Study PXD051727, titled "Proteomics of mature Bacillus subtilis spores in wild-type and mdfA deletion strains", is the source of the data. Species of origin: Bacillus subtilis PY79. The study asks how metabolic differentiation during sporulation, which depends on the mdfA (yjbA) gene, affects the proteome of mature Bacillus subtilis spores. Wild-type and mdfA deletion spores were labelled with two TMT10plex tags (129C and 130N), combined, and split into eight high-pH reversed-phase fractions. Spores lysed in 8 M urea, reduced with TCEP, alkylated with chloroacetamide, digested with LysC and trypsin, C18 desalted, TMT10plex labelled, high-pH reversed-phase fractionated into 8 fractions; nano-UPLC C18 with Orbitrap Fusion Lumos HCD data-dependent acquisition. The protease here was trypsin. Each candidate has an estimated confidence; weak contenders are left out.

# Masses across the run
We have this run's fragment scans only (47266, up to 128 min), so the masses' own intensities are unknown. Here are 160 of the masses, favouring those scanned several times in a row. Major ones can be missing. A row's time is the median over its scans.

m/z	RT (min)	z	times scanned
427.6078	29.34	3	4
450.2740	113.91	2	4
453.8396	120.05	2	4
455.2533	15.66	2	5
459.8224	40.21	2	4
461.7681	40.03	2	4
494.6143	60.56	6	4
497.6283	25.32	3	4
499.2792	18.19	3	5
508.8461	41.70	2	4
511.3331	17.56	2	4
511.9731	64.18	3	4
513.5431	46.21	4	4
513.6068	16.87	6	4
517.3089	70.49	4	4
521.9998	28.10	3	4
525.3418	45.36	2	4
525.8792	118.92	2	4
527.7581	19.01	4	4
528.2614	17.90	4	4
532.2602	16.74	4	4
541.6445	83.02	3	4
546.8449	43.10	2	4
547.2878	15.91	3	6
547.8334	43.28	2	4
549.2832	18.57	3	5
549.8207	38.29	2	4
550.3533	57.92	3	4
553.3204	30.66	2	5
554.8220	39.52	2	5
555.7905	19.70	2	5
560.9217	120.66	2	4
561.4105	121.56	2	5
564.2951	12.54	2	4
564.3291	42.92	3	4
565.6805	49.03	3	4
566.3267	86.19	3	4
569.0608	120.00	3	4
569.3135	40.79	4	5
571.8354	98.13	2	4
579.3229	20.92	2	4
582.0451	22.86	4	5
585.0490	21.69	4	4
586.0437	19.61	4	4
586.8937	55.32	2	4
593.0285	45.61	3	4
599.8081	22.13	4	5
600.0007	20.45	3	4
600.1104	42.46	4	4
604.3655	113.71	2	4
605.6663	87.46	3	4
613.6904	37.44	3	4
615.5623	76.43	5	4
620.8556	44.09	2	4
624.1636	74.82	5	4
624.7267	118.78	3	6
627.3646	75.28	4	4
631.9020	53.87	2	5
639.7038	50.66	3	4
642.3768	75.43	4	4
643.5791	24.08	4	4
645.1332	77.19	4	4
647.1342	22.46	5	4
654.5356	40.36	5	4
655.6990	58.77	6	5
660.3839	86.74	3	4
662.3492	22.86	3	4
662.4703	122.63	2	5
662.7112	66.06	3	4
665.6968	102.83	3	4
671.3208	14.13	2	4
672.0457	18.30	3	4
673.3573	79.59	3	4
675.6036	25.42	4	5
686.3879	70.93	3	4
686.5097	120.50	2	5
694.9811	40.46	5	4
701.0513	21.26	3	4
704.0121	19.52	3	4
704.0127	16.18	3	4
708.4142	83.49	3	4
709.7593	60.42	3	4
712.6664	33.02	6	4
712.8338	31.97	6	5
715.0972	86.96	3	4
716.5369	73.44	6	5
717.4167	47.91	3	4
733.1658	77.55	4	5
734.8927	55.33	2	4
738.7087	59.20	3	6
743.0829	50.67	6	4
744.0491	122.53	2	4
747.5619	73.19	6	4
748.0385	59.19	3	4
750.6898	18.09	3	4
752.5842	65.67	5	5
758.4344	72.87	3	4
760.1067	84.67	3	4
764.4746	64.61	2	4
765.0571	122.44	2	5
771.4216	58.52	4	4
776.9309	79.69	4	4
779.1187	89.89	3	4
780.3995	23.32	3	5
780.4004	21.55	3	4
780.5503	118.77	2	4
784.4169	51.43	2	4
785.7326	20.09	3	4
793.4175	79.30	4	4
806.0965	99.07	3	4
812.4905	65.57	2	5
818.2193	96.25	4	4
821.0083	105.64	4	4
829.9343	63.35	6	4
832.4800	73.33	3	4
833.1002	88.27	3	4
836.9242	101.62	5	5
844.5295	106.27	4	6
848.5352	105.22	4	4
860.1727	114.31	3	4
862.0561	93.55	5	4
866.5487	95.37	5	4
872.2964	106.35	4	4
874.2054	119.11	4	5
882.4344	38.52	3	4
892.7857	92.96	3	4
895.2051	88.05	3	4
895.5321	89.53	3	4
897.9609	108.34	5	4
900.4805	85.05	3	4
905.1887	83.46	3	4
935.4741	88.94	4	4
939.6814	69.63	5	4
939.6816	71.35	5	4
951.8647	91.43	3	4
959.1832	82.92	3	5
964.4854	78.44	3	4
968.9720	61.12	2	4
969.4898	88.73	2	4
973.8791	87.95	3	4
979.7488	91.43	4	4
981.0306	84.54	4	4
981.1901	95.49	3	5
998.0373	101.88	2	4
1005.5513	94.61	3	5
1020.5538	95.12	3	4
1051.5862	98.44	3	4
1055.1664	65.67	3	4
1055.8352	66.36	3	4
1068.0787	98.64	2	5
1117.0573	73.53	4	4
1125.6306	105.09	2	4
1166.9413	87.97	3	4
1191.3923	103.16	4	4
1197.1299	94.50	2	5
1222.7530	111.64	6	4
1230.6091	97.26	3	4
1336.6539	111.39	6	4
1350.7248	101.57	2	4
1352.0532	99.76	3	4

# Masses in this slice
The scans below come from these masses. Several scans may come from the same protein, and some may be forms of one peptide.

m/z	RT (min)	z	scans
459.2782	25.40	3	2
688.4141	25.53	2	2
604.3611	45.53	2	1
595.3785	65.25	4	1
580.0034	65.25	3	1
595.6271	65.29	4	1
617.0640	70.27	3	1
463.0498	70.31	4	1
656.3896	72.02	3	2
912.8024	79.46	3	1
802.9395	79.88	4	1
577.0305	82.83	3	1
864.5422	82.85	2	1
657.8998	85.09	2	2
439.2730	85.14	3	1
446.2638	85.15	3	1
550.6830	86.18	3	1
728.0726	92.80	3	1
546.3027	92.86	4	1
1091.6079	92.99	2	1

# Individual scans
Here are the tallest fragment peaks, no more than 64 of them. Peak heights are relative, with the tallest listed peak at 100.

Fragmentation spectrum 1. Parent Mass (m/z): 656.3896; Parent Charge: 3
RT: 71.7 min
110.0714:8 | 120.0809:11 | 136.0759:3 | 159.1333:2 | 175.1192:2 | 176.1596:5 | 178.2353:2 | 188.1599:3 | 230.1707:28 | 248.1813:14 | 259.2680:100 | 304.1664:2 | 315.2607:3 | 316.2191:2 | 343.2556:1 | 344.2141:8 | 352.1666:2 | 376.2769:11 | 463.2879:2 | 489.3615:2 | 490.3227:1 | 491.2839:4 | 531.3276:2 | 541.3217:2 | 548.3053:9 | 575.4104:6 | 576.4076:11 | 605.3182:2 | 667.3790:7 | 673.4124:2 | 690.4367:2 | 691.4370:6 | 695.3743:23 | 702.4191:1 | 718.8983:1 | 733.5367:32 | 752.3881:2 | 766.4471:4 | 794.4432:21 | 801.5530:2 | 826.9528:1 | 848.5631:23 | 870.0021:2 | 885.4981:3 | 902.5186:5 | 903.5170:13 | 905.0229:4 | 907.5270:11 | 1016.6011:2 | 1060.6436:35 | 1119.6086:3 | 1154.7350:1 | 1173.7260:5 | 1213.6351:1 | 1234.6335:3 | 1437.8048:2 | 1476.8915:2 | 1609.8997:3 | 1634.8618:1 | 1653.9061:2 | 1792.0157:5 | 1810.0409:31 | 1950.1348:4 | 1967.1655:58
Peptide call: [TMT6plex]-NFGFVIPDDK[TMT6plex]K[TMT6plex] [near certain, 99%]
Fragment matches: precursor = 1967.1655, y5 = 1060.6436, y2 = 733.5367, tag ion = 230.1707, y3 = 848.5631, b4 = 695.3743, b5 = 794.4432, b6 = 907.5270, immonium F = 120.0809, y1 = 376.2769, b3 = 548.3053, b1 = 344.2141, a4 = 667.3790, y6 = 1173.7260, b2 = 491.2839, a5 = 766.4471, b9 = 1234.6335, b8 = 1119.6086, a2 = 463.2879, y9 = 1476.8915, a1 = 316.2191, int GFV = 304.1664, int FGF = 352.1666

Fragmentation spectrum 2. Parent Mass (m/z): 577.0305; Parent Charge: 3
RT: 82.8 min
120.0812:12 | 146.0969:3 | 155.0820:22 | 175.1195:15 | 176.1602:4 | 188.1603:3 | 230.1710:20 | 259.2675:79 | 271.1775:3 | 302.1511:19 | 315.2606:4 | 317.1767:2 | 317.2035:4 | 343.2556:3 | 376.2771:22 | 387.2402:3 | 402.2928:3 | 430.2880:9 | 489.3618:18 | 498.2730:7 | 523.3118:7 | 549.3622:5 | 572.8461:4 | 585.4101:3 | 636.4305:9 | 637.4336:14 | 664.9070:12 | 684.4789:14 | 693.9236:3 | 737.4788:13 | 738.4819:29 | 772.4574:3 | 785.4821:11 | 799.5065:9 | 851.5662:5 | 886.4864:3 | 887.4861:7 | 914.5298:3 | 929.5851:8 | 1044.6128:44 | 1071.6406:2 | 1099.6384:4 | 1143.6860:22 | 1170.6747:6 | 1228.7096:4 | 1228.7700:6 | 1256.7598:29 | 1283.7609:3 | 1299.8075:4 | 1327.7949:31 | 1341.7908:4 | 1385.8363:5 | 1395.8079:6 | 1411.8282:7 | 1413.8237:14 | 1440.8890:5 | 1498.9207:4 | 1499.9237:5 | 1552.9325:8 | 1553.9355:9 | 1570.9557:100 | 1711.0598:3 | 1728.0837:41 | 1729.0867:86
Peptide call: [TMT6plex]-LNK[TMT6plex]DDVLAILR as its M+1 isotope [near certain, 99%]
Fragment matches: precursor M+1 = 1729.0867, b5 = 1044.6128, precursor = 1728.0837, b8 = 1327.7949, b7 = 1256.7598, b6 = 1143.6860, tag ion = 230.1710, y1 = 175.1195, y6 = 684.4789, y7 = 799.5065, b4 = 929.5851, a7 = 1228.7700, b9 = 1440.8890, y10 = 1385.8363, a8 = 1299.8075, a1 = 315.2606, y2-NH3 = 271.1775, b1 = 343.2556, y8 = 914.5298, y5 = 585.4101

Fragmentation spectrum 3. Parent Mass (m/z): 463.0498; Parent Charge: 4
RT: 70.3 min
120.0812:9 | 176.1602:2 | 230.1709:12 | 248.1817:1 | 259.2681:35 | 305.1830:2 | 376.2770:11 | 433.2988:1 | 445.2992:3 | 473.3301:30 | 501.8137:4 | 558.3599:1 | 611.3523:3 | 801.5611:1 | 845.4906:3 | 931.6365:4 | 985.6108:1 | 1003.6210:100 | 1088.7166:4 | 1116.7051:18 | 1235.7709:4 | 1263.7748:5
Peptide call: [TMT6plex]-K[TMT6plex]ITSDIFIPK[TMT6plex] [near certain, 99%]
Fragment matches: b5 = 1003.6210, y2 = 473.3301, b6 = 1116.7051, tag ion = 230.1709, y1 = 376.2770, immonium F = 120.0812, b7 = 1263.7748, a6 = 1088.7166, b5-H2O = 985.6108, b3 = 801.5611

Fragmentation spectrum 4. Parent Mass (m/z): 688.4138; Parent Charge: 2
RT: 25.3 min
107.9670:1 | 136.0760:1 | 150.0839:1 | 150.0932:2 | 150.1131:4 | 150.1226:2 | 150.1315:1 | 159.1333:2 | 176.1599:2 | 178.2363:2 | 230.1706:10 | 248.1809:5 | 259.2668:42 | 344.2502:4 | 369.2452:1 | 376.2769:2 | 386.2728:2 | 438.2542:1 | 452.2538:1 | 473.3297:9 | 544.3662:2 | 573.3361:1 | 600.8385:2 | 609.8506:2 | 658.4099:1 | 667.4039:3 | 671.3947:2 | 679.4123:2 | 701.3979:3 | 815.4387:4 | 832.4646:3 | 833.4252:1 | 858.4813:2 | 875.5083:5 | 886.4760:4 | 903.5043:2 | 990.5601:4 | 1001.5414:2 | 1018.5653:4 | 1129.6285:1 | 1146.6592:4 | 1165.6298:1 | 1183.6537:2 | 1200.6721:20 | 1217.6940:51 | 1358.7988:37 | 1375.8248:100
Peptide call: [TMT6plex]-RGFQNAPK[TMT6plex] [very likely, 90%]
Fragment matches: precursor = 1375.8248, tag ion = 230.1706, y2 = 473.3297, a6 = 875.5083, b6-NH3 = 886.4760, b5-NH3 = 815.4387, y7 = 990.5601, b4-NH3 = 701.3979, b5 = 832.4646, b1 = 386.2728, y3 = 544.3662, b6 = 903.5043, precursor-H2O²⁺ = 679.4123, y1 = 376.2769, b3-NH3 = 573.3361, y4 = 658.4099, b6²⁺ = 452.2538

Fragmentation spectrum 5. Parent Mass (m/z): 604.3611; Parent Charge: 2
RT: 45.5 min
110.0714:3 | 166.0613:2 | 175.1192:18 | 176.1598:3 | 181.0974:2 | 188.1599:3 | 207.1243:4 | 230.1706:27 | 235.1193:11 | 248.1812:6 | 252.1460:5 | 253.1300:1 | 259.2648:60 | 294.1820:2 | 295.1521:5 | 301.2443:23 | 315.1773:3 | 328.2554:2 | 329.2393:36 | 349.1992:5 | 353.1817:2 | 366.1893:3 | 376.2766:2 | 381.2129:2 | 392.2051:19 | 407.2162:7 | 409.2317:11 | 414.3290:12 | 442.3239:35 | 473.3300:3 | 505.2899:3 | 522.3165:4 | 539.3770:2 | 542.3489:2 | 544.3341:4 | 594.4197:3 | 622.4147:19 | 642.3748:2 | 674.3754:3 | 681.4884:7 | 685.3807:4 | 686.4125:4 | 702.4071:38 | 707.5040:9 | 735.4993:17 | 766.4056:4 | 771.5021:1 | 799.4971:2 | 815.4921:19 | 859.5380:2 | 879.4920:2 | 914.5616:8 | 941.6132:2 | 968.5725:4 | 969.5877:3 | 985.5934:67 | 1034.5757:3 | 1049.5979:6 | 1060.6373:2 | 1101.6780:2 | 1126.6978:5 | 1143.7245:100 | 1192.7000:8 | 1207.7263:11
Peptide call: [TMT6plex]-VIPM[Oxidation]IPHR [near certain, 99%]
Fragment matches: y6-CH4SO = 702.4071, b1 = 329.2393, b2 = 442.3239, tag ion = 230.1706, a1 = 301.2443, y7-CH4SO = 815.4921, b4-CH4SO = 622.4147, y3-NH3 = 392.2051, y1 = 175.1192, b5-CH4SO = 735.4993, a2 = 414.3290, precursor = 1207.7263, y3 = 409.2317, y2-NH3 = 295.1521, y4 = 522.3165, b4 = 686.4125, y6 = 766.4056, immonium H = 110.0714, y4-NH3 = 505.2899, b5 = 799.4971, y7 = 879.4920, b3 = 539.3770, a5 = 771.5021

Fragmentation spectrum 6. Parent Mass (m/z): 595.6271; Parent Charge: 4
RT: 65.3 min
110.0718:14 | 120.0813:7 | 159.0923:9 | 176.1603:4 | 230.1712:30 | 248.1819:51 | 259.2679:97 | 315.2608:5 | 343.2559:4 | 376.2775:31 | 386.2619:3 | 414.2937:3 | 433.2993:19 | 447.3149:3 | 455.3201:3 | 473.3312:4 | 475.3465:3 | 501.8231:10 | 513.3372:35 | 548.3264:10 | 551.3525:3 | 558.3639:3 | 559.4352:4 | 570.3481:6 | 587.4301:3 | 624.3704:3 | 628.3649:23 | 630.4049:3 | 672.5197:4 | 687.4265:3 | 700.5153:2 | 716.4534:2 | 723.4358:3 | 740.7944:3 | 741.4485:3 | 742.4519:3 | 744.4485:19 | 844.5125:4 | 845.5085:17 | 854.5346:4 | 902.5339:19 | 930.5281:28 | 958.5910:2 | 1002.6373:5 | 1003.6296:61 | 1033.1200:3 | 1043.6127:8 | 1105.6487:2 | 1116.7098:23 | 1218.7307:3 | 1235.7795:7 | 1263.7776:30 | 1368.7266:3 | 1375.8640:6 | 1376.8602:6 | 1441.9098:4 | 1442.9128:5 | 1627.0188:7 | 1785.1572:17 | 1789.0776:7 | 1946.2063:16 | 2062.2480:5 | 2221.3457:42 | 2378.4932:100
Peptide call: [TMT6plex]-K[TMT6plex]ITSDIFIPK[TMT6plex]N[Deamidated]GK[TMT6plex] as its M+1 isotope [very likely, 90%]
Fragment matches: precursor = 2378.4932, b5 = 1003.6296, y1 = 376.2775, tag ion = 230.1712, b7 = 1263.7776, b6 = 1116.7098, y2 = 433.2993, b11 = 1946.2063, y5²⁺ = 501.8231, y3 = 548.3264, immonium F = 120.0813, a7 = 1235.7795, b8 = 1376.8602, int PK[TMT6plex]N[Deamidated] = 570.3481, y5 = 1002.6373, a1 = 559.4352, a2 = 672.5197, b1 = 587.4301, y6²⁺ = 558.3639, b2 = 700.5153

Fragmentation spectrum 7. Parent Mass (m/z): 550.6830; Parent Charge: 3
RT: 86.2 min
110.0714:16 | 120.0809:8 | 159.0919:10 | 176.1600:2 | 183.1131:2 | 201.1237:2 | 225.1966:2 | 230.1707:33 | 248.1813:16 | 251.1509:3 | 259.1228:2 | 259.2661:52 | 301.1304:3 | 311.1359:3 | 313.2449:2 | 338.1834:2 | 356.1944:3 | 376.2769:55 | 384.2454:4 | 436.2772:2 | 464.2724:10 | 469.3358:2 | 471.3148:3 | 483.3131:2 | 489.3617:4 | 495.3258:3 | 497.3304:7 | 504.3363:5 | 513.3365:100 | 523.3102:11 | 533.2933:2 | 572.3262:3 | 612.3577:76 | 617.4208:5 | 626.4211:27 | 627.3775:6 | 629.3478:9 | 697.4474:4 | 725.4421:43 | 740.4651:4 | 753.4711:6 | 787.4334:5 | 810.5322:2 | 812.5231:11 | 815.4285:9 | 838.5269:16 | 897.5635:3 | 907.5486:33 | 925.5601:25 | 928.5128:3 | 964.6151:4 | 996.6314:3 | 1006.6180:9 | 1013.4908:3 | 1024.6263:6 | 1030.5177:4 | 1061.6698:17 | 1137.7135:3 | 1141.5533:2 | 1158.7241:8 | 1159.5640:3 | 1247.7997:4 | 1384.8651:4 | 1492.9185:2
Peptide call: [TMT6plex]-PGIDILSVIHK[TMT6plex] [near certain, 99%]
Fragment matches: y2 = 513.3365, b4 = 612.3577, y1 = 376.2769, b5 = 725.4421, tag ion = 230.1707, b7-H2O = 907.5486, y3 = 626.4211, b7 = 925.5601, immonium H = 110.0714, b6 = 838.5269, y5 = 812.5231, b8-H2O = 1006.6180, b3 = 497.3304, b8 = 1024.6263, a5 = 697.4474, b2 = 384.2454, a7 = 897.5635, y2-H2O = 495.3258, int IH = 251.1509, a8 = 996.6314, b9 = 1137.7135, a3 = 469.3358, a6 = 810.5322, int LS = 201.1237, int LS-H2O = 183.1131

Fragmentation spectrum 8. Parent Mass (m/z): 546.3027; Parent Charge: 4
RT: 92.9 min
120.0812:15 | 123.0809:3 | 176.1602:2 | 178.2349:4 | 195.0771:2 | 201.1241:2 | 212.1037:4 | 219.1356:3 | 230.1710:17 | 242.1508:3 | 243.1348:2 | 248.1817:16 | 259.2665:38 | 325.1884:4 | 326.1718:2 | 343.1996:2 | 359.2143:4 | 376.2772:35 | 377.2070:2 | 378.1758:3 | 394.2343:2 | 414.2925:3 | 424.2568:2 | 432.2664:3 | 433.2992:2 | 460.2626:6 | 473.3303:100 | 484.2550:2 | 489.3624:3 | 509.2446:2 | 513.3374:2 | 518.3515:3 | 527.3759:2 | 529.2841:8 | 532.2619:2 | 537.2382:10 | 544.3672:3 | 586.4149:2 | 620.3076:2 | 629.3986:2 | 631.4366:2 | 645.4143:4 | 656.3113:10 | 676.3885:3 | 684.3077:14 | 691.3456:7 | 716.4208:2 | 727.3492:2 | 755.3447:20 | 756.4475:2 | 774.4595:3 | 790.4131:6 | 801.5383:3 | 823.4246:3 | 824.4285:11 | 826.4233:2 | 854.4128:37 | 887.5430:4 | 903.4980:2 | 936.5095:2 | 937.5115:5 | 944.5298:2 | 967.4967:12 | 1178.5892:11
Peptide call: [TMT6plex]-M[Oxidation]C[Carbamidomethyl]FAVLQTVIETAPK[TMT6plex] [very likely, 90%]
Fragment matches: y2 = 473.3303, b5 = 854.4128, y1 = 376.2772, b4 = 755.3447, tag ion = 230.1710, immonium F = 120.0812, b3 = 684.3077, b6 = 967.4967, b8-H2O = 1178.5892, b2 = 537.2382, a3 = 656.3113, b4-CH4SO = 691.3456, b5-CH4SO = 790.4131, int LQT-H2O = 325.1884, y4 = 645.4143, y6 = 887.5430, y3 = 544.3672, y5 = 774.4595, int LQ = 242.1508, a5 = 826.4233, a2 = 509.2446, int TV = 201.1241, int IE = 243.1348, b6-CH4SO = 903.4980, b1 = 377.2070, b3-CH4SO = 620.3076, int LQT = 343.1996, a4 = 727.3492, y5-H2O = 756.4475

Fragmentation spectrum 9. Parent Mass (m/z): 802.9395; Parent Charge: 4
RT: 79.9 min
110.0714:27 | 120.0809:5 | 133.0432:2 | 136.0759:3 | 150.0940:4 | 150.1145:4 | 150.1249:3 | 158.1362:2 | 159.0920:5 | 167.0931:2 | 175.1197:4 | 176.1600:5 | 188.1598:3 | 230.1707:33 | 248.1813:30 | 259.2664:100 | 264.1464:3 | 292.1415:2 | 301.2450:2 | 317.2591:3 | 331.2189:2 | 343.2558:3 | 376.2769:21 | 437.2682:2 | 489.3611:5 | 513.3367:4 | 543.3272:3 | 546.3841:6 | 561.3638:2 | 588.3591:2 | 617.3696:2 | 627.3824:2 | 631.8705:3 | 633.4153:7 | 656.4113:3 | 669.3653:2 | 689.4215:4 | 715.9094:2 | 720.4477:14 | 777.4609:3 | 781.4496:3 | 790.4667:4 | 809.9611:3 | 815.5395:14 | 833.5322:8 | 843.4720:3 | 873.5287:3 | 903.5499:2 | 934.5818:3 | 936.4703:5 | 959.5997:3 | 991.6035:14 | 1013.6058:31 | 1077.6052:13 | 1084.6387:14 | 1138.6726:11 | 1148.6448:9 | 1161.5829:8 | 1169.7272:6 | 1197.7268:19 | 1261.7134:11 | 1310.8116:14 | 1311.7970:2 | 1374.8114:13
Peptide call: [TMT6plex]-LK[TMT6plex]DM[Oxidation]DAIIWGC[Carbamidomethyl]PGHFGTISSGLK[TMT6plex] as its M+2 isotope [near certain, 99%]
Fragment matches: tag ion = 230.1707, b5-CH4SO = 1013.6058, immonium H = 110.0714, y1 = 376.2769, b7-CH4SO = 1197.7268, b8-CH4SO = 1310.8116, b3 = 815.5395, y5 = 720.4477, b6-CH4SO = 1084.6387, y8 = 991.6035, b8 = 1374.8114, b5 = 1077.6052, y9 = 1138.6726, b6 = 1148.6448, y6 = 833.5322, y4 = 633.4153, y3 = 546.3841, immonium F = 120.0809, y2 = 489.3611, immonium W = 159.0920, b1 = 343.2558, y7 = 934.5818, int PGH = 292.1415, immonium C(cam) = 133.0432

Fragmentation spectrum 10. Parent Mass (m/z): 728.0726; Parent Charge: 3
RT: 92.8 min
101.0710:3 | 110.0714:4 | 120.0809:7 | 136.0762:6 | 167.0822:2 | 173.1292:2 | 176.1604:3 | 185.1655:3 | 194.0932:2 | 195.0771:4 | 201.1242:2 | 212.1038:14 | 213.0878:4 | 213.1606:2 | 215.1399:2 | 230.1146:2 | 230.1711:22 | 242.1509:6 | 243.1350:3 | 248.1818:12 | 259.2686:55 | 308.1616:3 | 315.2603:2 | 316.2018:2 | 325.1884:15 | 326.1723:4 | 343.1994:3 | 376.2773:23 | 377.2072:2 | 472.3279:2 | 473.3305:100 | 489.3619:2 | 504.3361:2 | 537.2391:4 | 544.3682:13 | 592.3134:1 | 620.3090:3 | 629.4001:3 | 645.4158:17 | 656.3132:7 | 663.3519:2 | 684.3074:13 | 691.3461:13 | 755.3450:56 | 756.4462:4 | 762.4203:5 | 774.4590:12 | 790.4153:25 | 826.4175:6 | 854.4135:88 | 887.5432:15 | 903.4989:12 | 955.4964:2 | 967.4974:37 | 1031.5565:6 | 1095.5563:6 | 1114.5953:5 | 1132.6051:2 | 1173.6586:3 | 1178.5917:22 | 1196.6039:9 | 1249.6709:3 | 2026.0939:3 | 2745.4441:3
Same neutral mass as scan 8, at another charge and at about the same time. The peaks in common include scan 8's b5, b6, y1, y2, y3, y4, y5 and y6.
Peptide call: [TMT6plex]-M[Oxidation]C[Carbamidomethyl]FAVLQTVIETAPK[TMT6plex] [near certain, 99%]
Fragment matches: y2 = 473.3305, b5 = 854.4135, b4 = 755.3450, b6 = 967.4974, b5-CH4SO = 790.4153, y1 = 376.2773, tag ion = 230.1711, b8-H2O = 1178.5917, y4 = 645.4158, y6 = 887.5432, int LQT-H2O = 325.1884, int QT-H2O = 212.1038, y3 = 544.3682, b3 = 684.3074, b4-CH4SO = 691.3461, y5 = 774.4590, b6-CH4SO = 903.4989, b8 = 1196.6039, a3 = 656.3132, immonium F = 120.0809, a5 = 826.4175, int LQ = 242.1509, b7 = 1095.5563, b7-CH4SO = 1031.5565, b2 = 537.2391, y5-H2O = 756.4462, b3-CH4SO = 620.3090, immonium Q = 101.0710, int IE = 243.1350, int LQT = 343.1994, int VL-CO = 185.1655, int QT = 230.1146, b8-CH4SO = 1132.6051, int TV-CO = 173.1292, int VL = 213.1606, int TV = 201.1242, int IE-CO = 215.1399, b1 = 377.2072

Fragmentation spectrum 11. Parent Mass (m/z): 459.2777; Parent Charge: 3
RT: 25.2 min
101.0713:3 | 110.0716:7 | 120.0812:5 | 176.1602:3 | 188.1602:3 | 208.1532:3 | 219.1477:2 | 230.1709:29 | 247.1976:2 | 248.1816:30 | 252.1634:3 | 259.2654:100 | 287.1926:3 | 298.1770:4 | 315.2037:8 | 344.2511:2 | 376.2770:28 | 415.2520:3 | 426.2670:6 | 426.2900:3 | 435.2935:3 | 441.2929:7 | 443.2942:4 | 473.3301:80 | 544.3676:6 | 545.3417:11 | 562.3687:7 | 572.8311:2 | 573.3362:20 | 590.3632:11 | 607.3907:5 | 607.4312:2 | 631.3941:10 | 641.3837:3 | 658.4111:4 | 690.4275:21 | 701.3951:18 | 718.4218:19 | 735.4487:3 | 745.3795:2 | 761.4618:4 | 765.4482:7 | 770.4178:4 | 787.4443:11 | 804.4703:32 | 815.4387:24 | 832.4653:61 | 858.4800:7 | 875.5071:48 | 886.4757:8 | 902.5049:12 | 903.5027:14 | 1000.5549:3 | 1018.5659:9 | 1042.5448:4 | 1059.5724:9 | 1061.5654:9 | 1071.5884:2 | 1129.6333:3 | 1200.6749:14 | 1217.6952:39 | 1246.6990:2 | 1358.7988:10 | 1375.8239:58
The same neutral mass as scan 4, at another charge and at about the same time. Recurring here: that scan's b5, b6, y1, y2, y3 and y4.
Peptide call: [TMT6plex]-RGFQNAPK[TMT6plex] [near certain, 98%]
Fragment matches: y2 = 473.3301, b5 = 832.4653, precursor = 1375.8239, a6 = 875.5071, a5 = 804.4703, tag ion = 230.1709, y1 = 376.2770, b5-NH3 = 815.4387, a4 = 690.4275, b3-NH3 = 573.3362, b4 = 718.4218, b4-NH3 = 701.3951, b6 = 903.5027, b3 = 590.3632, b6-NH3 = 886.4757, a3 = 562.3687, y3 = 544.3676, b2-NH3 = 426.2670, immonium F = 120.0812, y4 = 658.4111, b2 = 443.2942, b7 = 1000.5549, y4-NH3 = 641.3837, immonium Q = 101.0713

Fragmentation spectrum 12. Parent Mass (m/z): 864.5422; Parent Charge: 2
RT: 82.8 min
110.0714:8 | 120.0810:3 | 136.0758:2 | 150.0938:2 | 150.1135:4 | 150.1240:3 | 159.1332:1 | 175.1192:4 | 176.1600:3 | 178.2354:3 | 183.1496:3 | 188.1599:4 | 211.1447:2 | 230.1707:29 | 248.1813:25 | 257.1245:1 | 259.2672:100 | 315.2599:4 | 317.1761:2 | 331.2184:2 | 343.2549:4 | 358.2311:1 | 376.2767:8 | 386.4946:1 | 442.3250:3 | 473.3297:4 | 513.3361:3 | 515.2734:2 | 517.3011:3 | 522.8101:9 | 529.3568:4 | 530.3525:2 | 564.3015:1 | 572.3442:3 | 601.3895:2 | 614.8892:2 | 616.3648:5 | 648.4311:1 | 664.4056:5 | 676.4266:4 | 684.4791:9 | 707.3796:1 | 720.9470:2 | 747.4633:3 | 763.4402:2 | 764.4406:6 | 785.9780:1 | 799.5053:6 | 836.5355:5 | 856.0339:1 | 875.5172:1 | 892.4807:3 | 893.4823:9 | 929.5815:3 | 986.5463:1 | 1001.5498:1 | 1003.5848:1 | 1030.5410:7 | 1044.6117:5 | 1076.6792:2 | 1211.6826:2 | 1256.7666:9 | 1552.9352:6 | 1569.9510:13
Peptide call: [TMT6plex]-LNK[TMT6plex]DDVLAILR [near certain, 99%]
Fragment matches: tag ion = 230.1707, b7 = 1256.7666, y6 = 684.4791, b5²⁺ = 522.8101, y7 = 799.5053, b8²⁺ = 664.4056, b5 = 1044.6117, a1 = 315.2599, y1 = 175.1192, b1 = 343.2549, b6²⁺ = 572.3442, b4 = 929.5815, b9²⁺ = 720.9470, precursor-NH3²⁺ = 856.0339

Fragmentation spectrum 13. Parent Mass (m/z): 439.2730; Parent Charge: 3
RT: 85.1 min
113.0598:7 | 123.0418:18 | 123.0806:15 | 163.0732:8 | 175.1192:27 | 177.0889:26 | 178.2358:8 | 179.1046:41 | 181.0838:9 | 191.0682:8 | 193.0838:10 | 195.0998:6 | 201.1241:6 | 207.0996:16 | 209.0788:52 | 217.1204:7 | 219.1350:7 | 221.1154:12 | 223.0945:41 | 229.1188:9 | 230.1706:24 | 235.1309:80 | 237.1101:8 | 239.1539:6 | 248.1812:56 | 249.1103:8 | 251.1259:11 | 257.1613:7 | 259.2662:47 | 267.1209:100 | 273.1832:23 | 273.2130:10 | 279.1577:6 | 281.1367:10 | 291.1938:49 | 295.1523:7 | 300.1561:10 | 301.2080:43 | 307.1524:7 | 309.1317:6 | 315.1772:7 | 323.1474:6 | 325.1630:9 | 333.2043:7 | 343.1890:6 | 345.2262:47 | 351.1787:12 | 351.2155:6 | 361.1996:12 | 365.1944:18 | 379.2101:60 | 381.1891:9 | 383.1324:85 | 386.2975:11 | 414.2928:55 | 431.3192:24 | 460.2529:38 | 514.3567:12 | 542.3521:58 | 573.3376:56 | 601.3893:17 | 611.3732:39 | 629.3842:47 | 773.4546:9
Peptide call: [TMT6plex]-ALQSILDAVR as its M+1 isotope [near certain, 99%]
Fragment matches: b3 = 542.3521, y5 = 573.3376, b2 = 414.2928, b4 = 629.3842, y3 = 345.2262, b1 = 301.2080, b4-H2O = 611.3732, y4 = 460.2529, y1 = 175.1192, tag ion = 230.1706, a4 = 601.3893, a3 = 514.3567, a2 = 386.2975, a1 = 273.2130, int LDA = 300.1561, y7 = 773.4546, y2-NH3 = 257.1613

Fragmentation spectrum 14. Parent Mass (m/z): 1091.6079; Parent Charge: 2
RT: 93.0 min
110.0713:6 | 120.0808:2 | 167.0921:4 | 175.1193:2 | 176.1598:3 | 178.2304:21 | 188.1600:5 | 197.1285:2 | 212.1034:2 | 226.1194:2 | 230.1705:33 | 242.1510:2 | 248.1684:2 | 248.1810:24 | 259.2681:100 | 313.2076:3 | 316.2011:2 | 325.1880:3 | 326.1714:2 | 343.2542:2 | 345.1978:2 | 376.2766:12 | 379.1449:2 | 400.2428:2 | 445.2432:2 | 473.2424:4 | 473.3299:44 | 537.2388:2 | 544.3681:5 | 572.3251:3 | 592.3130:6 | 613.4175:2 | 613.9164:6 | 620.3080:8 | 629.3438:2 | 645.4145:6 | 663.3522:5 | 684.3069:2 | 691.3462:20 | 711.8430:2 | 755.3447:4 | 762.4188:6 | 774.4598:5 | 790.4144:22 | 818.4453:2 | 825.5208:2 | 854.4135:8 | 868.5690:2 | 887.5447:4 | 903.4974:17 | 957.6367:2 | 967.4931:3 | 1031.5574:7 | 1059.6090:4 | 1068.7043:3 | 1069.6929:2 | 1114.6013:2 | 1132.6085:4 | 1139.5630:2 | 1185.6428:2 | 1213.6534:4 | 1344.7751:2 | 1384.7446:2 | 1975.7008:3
The same neutral mass as scan 10, at another charge and at about the same time. The peaks in common include scan 10's b5, b6, y1, y2, y3, y4, y5 and y6.
Peptide call: [TMT6plex]-M[Oxidation]C[Carbamidomethyl]FAVLQTVIETAPK[TMT6plex] [near certain, 99%]
Fragment matches: y2 = 473.3299, tag ion = 230.1705, b5-CH4SO = 790.4144, b4-CH4SO = 691.3462, b6-CH4SO = 903.4974, y1 = 376.2766, b5 = 854.4135, b3-CH4SO = 620.3080, b7-CH4SO = 1031.5574, y4 = 645.4145, y3 = 544.3681, y5 = 774.4598, b4 = 755.3447, precursor-CH4SO²⁺ = 1059.6090, b2-CH4SO = 473.2424, y6 = 887.5447, b8-CH4SO = 1132.6085, b6 = 967.4931, b3 = 684.3069, immonium F = 120.0808, int C[Carbamidomethyl]FA = 379.1449, b2 = 537.2388

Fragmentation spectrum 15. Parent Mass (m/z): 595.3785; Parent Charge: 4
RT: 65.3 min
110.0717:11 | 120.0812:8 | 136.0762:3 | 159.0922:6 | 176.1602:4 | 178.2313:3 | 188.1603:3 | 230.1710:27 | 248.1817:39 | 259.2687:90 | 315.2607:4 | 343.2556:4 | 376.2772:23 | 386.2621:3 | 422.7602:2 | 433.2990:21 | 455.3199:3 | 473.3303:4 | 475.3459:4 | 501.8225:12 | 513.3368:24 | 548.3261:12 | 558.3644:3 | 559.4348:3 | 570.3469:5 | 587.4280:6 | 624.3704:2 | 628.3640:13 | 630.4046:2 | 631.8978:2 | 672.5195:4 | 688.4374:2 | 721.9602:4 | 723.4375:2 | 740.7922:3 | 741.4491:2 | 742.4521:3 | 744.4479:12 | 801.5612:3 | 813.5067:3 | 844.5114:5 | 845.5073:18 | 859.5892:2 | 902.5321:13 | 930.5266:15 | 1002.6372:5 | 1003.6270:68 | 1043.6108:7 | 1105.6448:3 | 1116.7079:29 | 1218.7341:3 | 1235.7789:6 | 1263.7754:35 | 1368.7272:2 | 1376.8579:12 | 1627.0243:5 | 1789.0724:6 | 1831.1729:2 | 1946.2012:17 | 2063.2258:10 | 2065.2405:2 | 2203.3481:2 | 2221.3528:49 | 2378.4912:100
Relative to scan 3, the neutral mass is about 529.31 Da heavier. Recurring here: scan 3's b3, b5, b6, b7 and y1. Moved by the same mass: that scan's y2 to 1002.6372 (y5 here).
Peptide call: [TMT6plex]-K[TMT6plex]ITSDIFIPK[TMT6plex]N[Deamidated]GK[TMT6plex] [near certain, 99%]
Fragment matches: precursor = 2378.4912, b5 = 1003.6270, b7 = 1263.7754, b6 = 1116.7079, tag ion = 230.1710, y1 = 376.2772, y2 = 433.2990, b11 = 1946.2012, y5²⁺ = 501.8225, b8 = 1376.8579, y3 = 548.3261, immonium F = 120.0812, a7 = 1235.7789, b1 = 587.4280, int PK[TMT6plex]N[Deamidated] = 570.3469, y5 = 1002.6372, a2 = 672.5195, b3 = 801.5612, a1 = 559.4348, y6²⁺ = 558.3644, b10 = 1831.1729, y7²⁺ = 631.8978, y8²⁺ = 688.4374

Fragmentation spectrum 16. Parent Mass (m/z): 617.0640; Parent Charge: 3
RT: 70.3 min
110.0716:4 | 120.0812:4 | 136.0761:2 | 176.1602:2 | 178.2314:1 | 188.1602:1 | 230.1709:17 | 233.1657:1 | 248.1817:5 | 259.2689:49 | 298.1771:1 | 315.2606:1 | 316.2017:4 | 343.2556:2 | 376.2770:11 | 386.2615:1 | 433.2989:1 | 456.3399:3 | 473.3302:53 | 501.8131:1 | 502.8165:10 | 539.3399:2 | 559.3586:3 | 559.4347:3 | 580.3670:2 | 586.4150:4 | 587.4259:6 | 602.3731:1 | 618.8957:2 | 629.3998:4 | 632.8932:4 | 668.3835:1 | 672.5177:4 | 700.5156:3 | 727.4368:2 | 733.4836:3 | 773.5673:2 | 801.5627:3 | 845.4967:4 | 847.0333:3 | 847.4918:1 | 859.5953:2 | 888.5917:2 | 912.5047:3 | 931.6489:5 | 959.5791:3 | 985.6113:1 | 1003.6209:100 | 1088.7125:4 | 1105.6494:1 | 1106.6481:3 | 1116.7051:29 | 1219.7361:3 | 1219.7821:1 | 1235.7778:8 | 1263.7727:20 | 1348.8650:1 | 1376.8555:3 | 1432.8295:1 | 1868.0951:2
The same neutral mass as scan 3, in a different charge state and at about the same time. The peaks in common include scan 3's b3, b5, b6, b7, y1 and y2.
Peptide call: [TMT6plex]-K[TMT6plex]ITSDIFIPK[TMT6plex] [near certain, 99%]
Fragment matches: b5 = 1003.6209, y2 = 473.3302, b6 = 1116.7051, b7 = 1263.7727, tag ion = 230.1709, y1 = 376.2770, a7 = 1235.7778, b1 = 587.4259, y3 = 586.4150, immonium F = 120.0812, a6 = 1088.7125, a2 = 672.5177, b3 = 801.5627, a1 = 559.4347, y4 = 733.4836, b2 = 700.5156, b8 = 1376.8555, b4 = 888.5917, a3 = 773.5673, a8 = 1348.8650, b5-H2O = 985.6113

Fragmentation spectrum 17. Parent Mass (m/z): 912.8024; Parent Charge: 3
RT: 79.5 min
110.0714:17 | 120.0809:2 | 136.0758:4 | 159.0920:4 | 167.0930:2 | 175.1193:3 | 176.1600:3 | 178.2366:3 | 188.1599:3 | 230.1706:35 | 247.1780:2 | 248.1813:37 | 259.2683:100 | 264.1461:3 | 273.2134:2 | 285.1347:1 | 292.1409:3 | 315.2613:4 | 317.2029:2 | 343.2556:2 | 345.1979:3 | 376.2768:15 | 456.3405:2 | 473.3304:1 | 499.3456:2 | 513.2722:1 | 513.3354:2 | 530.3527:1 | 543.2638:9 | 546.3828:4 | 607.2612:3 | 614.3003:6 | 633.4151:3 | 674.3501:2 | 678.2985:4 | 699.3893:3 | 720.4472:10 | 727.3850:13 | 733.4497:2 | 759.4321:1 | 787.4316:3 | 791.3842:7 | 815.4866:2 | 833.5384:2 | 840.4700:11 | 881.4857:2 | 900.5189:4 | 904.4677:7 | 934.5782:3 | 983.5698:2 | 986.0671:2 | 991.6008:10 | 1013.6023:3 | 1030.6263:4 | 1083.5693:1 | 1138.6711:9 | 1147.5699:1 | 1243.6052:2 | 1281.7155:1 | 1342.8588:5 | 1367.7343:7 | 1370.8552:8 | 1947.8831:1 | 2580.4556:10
Peptide call: [TMT6plex]-DM[Oxidation]DAIIWGC[Carbamidomethyl]PGHFGTISSGLK[TMT6plex] [near certain, 99%]
Fragment matches: tag ion = 230.1706, immonium H = 110.0714, y1 = 376.2768, b5-CH4SO = 727.3850, b6-CH4SO = 840.4700, y8 = 991.6008, y5 = 720.4472, y9 = 1138.6711, b3-CH4SO = 543.2638, b6 = 904.4677, b5 = 791.3842, b4-CH4SO = 614.3003, y3 = 546.3828, b4 = 678.2985, immonium W = 159.0920, b3 = 607.2612, y7 = 934.5782, int PGH = 292.1409, y4 = 633.4151, b1 = 345.1979, a1 = 317.2029, b9-CH4SO = 1243.6052, immonium F = 120.0809, y6 = 833.5384, b8 = 1147.5699, b8-CH4SO = 1083.5693

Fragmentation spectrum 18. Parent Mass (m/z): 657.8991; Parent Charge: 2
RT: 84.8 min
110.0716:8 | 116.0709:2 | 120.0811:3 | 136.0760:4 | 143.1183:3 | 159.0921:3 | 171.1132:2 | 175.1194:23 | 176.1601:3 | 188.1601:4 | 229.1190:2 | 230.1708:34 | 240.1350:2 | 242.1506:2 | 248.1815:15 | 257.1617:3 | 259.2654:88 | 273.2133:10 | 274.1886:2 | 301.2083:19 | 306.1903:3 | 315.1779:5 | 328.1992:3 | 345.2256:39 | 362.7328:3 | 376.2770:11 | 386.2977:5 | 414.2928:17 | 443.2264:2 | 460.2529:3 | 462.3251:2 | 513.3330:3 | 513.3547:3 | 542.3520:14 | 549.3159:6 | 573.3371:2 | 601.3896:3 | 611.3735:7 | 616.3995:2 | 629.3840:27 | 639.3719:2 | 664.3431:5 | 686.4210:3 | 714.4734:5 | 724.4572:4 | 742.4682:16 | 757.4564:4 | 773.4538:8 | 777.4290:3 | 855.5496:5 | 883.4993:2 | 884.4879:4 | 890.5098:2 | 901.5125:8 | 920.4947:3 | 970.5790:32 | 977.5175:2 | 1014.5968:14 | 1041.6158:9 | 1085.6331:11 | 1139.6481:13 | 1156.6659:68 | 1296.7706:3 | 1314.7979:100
Peptide call: [TMT6plex]-ALQSILDAVR [near certain, 99%]
Fragment matches: precursor = 1314.7979, y3 = 345.2256, tag ion = 230.1708, b7 = 970.5790, b4 = 629.3840, y1 = 175.1194, b1 = 301.2083, b2 = 414.2928, b5 = 742.4682, y9 = 1014.5968, b3 = 542.3520, a1 = 273.2133, b8 = 1041.6158, y7 = 773.4538, y8 = 901.5125, b4-H2O = 611.3735, a5 = 714.4734, a2 = 386.2977, b6 = 855.5496, y8-NH3 = 884.4879, b5-H2O = 724.4572, y3-NH3 = 328.1992, y4 = 460.2529, y2-NH3 = 257.1617, y6 = 686.4210, a4 = 601.3896, y2 = 274.1886, y5 = 573.3371, y4-NH3 = 443.2264, y8-H2O = 883.4993

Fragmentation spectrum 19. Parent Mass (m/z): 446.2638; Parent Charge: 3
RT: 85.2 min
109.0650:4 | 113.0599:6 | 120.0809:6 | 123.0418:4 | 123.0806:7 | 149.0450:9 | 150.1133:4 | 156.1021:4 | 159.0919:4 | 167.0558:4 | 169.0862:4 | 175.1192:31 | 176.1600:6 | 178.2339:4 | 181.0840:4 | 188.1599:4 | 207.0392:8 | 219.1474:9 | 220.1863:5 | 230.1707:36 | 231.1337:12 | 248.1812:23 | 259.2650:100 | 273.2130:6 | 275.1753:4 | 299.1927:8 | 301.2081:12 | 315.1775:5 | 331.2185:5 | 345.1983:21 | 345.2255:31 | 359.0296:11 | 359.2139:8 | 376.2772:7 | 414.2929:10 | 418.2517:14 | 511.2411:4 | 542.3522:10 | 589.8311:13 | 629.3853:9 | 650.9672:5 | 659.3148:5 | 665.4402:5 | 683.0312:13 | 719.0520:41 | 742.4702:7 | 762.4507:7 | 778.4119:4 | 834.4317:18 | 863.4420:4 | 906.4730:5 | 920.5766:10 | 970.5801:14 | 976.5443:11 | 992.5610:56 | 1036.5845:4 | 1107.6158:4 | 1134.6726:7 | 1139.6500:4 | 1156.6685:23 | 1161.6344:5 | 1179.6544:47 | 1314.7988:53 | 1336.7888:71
Compared with scan 18, the neutral mass is about 21.99 Da heavier. Shared peaks include that scan's b1, b2, b3, b4, b5, y1 and y3. Shifted by that mass: scan 18's b7 to 992.5610, y9 to 1036.5845.
Peptide call: [TMT6plex]-ALQSILDAVR plus a sodium ion in place of a proton (+21.982 Da), site not determined [very likely, 90%]
Fragment matches: precursor = 1336.7888, b7 = 992.5610, tag ion = 230.1707, y1 = 175.1192, y3 = 345.2255, b1 = 301.2081, b2 = 414.2929, b3 = 542.3522, b4 = 629.3853, b5 = 742.4702, a1 = 273.2130, y8-NH3 = 906.4730, y9 = 1036.5845, y7-NH3 = 778.4119

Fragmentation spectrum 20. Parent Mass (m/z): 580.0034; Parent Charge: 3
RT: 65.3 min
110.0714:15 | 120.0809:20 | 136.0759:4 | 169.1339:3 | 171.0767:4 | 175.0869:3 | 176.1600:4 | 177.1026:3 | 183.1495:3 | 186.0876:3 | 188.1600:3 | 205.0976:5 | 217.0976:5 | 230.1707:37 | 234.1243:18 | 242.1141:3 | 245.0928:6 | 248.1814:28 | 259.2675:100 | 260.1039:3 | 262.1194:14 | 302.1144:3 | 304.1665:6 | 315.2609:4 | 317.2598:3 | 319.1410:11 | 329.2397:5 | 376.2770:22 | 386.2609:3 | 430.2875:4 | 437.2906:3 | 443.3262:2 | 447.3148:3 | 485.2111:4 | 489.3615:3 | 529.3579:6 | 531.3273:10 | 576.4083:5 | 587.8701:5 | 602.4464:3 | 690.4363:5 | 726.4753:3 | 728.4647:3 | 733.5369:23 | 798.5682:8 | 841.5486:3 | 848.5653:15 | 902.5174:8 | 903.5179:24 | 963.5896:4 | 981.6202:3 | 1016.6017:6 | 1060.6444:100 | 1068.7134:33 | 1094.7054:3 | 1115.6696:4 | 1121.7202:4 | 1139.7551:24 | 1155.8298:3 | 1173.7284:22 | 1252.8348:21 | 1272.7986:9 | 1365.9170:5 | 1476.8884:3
Relative to scan 1, the neutral mass is about 229.16 Da lighter. Shared peaks include scan 1's y1, y2, y3, y5, y6 and y9. Shifted by that mass: that scan's b2 to 262.1194, b3 to 319.1410.
Peptide call: NFGFVIPDDK[TMT6plex]K[TMT6plex] [near certain, 99%]
Fragment matches: y5 = 1060.6444, tag ion = 230.1707, y2 = 733.5369, y6 = 1173.7284, y1 = 376.2770, immonium F = 120.0809, a2 = 234.1243, y3 = 848.5653, b2 = 262.1194, b3 = 319.1410, y7 = 1272.7986, b2-NH3 = 245.0928, int GFV = 304.1665, y4 = 963.5896, y9 = 1476.8884, b3-NH3 = 302.1144

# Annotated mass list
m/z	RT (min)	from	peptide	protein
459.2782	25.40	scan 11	[TMT6plex]-RGFQNAPK[TMT6plex]	rnr
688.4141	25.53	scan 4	[TMT6plex]-RGFQNAPK[TMT6plex]	rnr
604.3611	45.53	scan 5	[TMT6plex]-VIPM[Oxidation]IPHR	rnr
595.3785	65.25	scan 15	[TMT6plex]-K[TMT6plex]ITSDIFIPK[TMT6plex]N[Deamidated]GK[TMT6plex]	rnr
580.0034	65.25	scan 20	NFGFVIPDDK[TMT6plex]K[TMT6plex]	rnr
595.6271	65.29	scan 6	[TMT6plex]-K[TMT6plex]ITSDIFIPK[TMT6plex]N[Deamidated]GK[TMT6plex] as its M+1 isotope	rnr
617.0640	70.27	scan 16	[TMT6plex]-K[TMT6plex]ITSDIFIPK[TMT6plex]	rnr
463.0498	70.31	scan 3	[TMT6plex]-K[TMT6plex]ITSDIFIPK[TMT6plex]	rnr
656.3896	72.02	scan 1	[TMT6plex]-NFGFVIPDDK[TMT6plex]K[TMT6plex]	rnr
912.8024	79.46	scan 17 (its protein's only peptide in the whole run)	[TMT6plex]-DM[Oxidation]DAIIWGC[Carbamidomethyl]PGHFGTISSGLK[TMT6plex]	yhcB (rests on one peptide)
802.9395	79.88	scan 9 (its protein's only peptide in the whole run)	[TMT6plex]-LK[TMT6plex]DM[Oxidation]DAIIWGC[Carbamidomethyl]PGHFGTISSGLK[TMT6plex] as its M+2 isotope	yhcB (rests on one peptide)
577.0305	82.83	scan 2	[TMT6plex]-LNK[TMT6plex]DDVLAILR as its M+1 isotope	yugK
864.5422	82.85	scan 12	[TMT6plex]-LNK[TMT6plex]DDVLAILR	yugK
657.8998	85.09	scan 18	[TMT6plex]-ALQSILDAVR	rnr
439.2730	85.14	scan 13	[TMT6plex]-ALQSILDAVR as its M+1 isotope	rnr
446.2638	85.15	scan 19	[TMT6plex]-ALQSILDAVR with a sodium ion in place of a proton (+21.982 Da); the site is not settled	rnr
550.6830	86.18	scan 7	[TMT6plex]-PGIDILSVIHK[TMT6plex]	rnr
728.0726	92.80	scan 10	[TMT6plex]-M[Oxidation]C[Carbamidomethyl]FAVLQTVIETAPK[TMT6plex]	yugK
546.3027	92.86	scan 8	[TMT6plex]-M[Oxidation]C[Carbamidomethyl]FAVLQTVIETAPK[TMT6plex]	yugK
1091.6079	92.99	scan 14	[TMT6plex]-M[Oxidation]C[Carbamidomethyl]FAVLQTVIETAPK[TMT6plex]	yugK

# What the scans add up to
- Scans 1, 3, 4, 5, 6, 7, 11, 13, 15, 16, 18, 19 and 20: 7 peptides of Ribonuclease R (rnr, O32231). These scans cover residues 149-171, 208-218, 317-324, 508-517 and 765-772 of its 779 residues.
- Scans 2, 8, 10, 12 and 14: 2 peptides of Probable NADH-dependent butanol dehydrogenase 2 (yugK, O05240). These scans cover residues 216-230 and 377-387 of its 390 residues.
- Scans 9 and 17: 2 peptides of Uncharacterized protein YhcB (yhcB, P54586). These scans cover residues 46-68 of its 176 residues.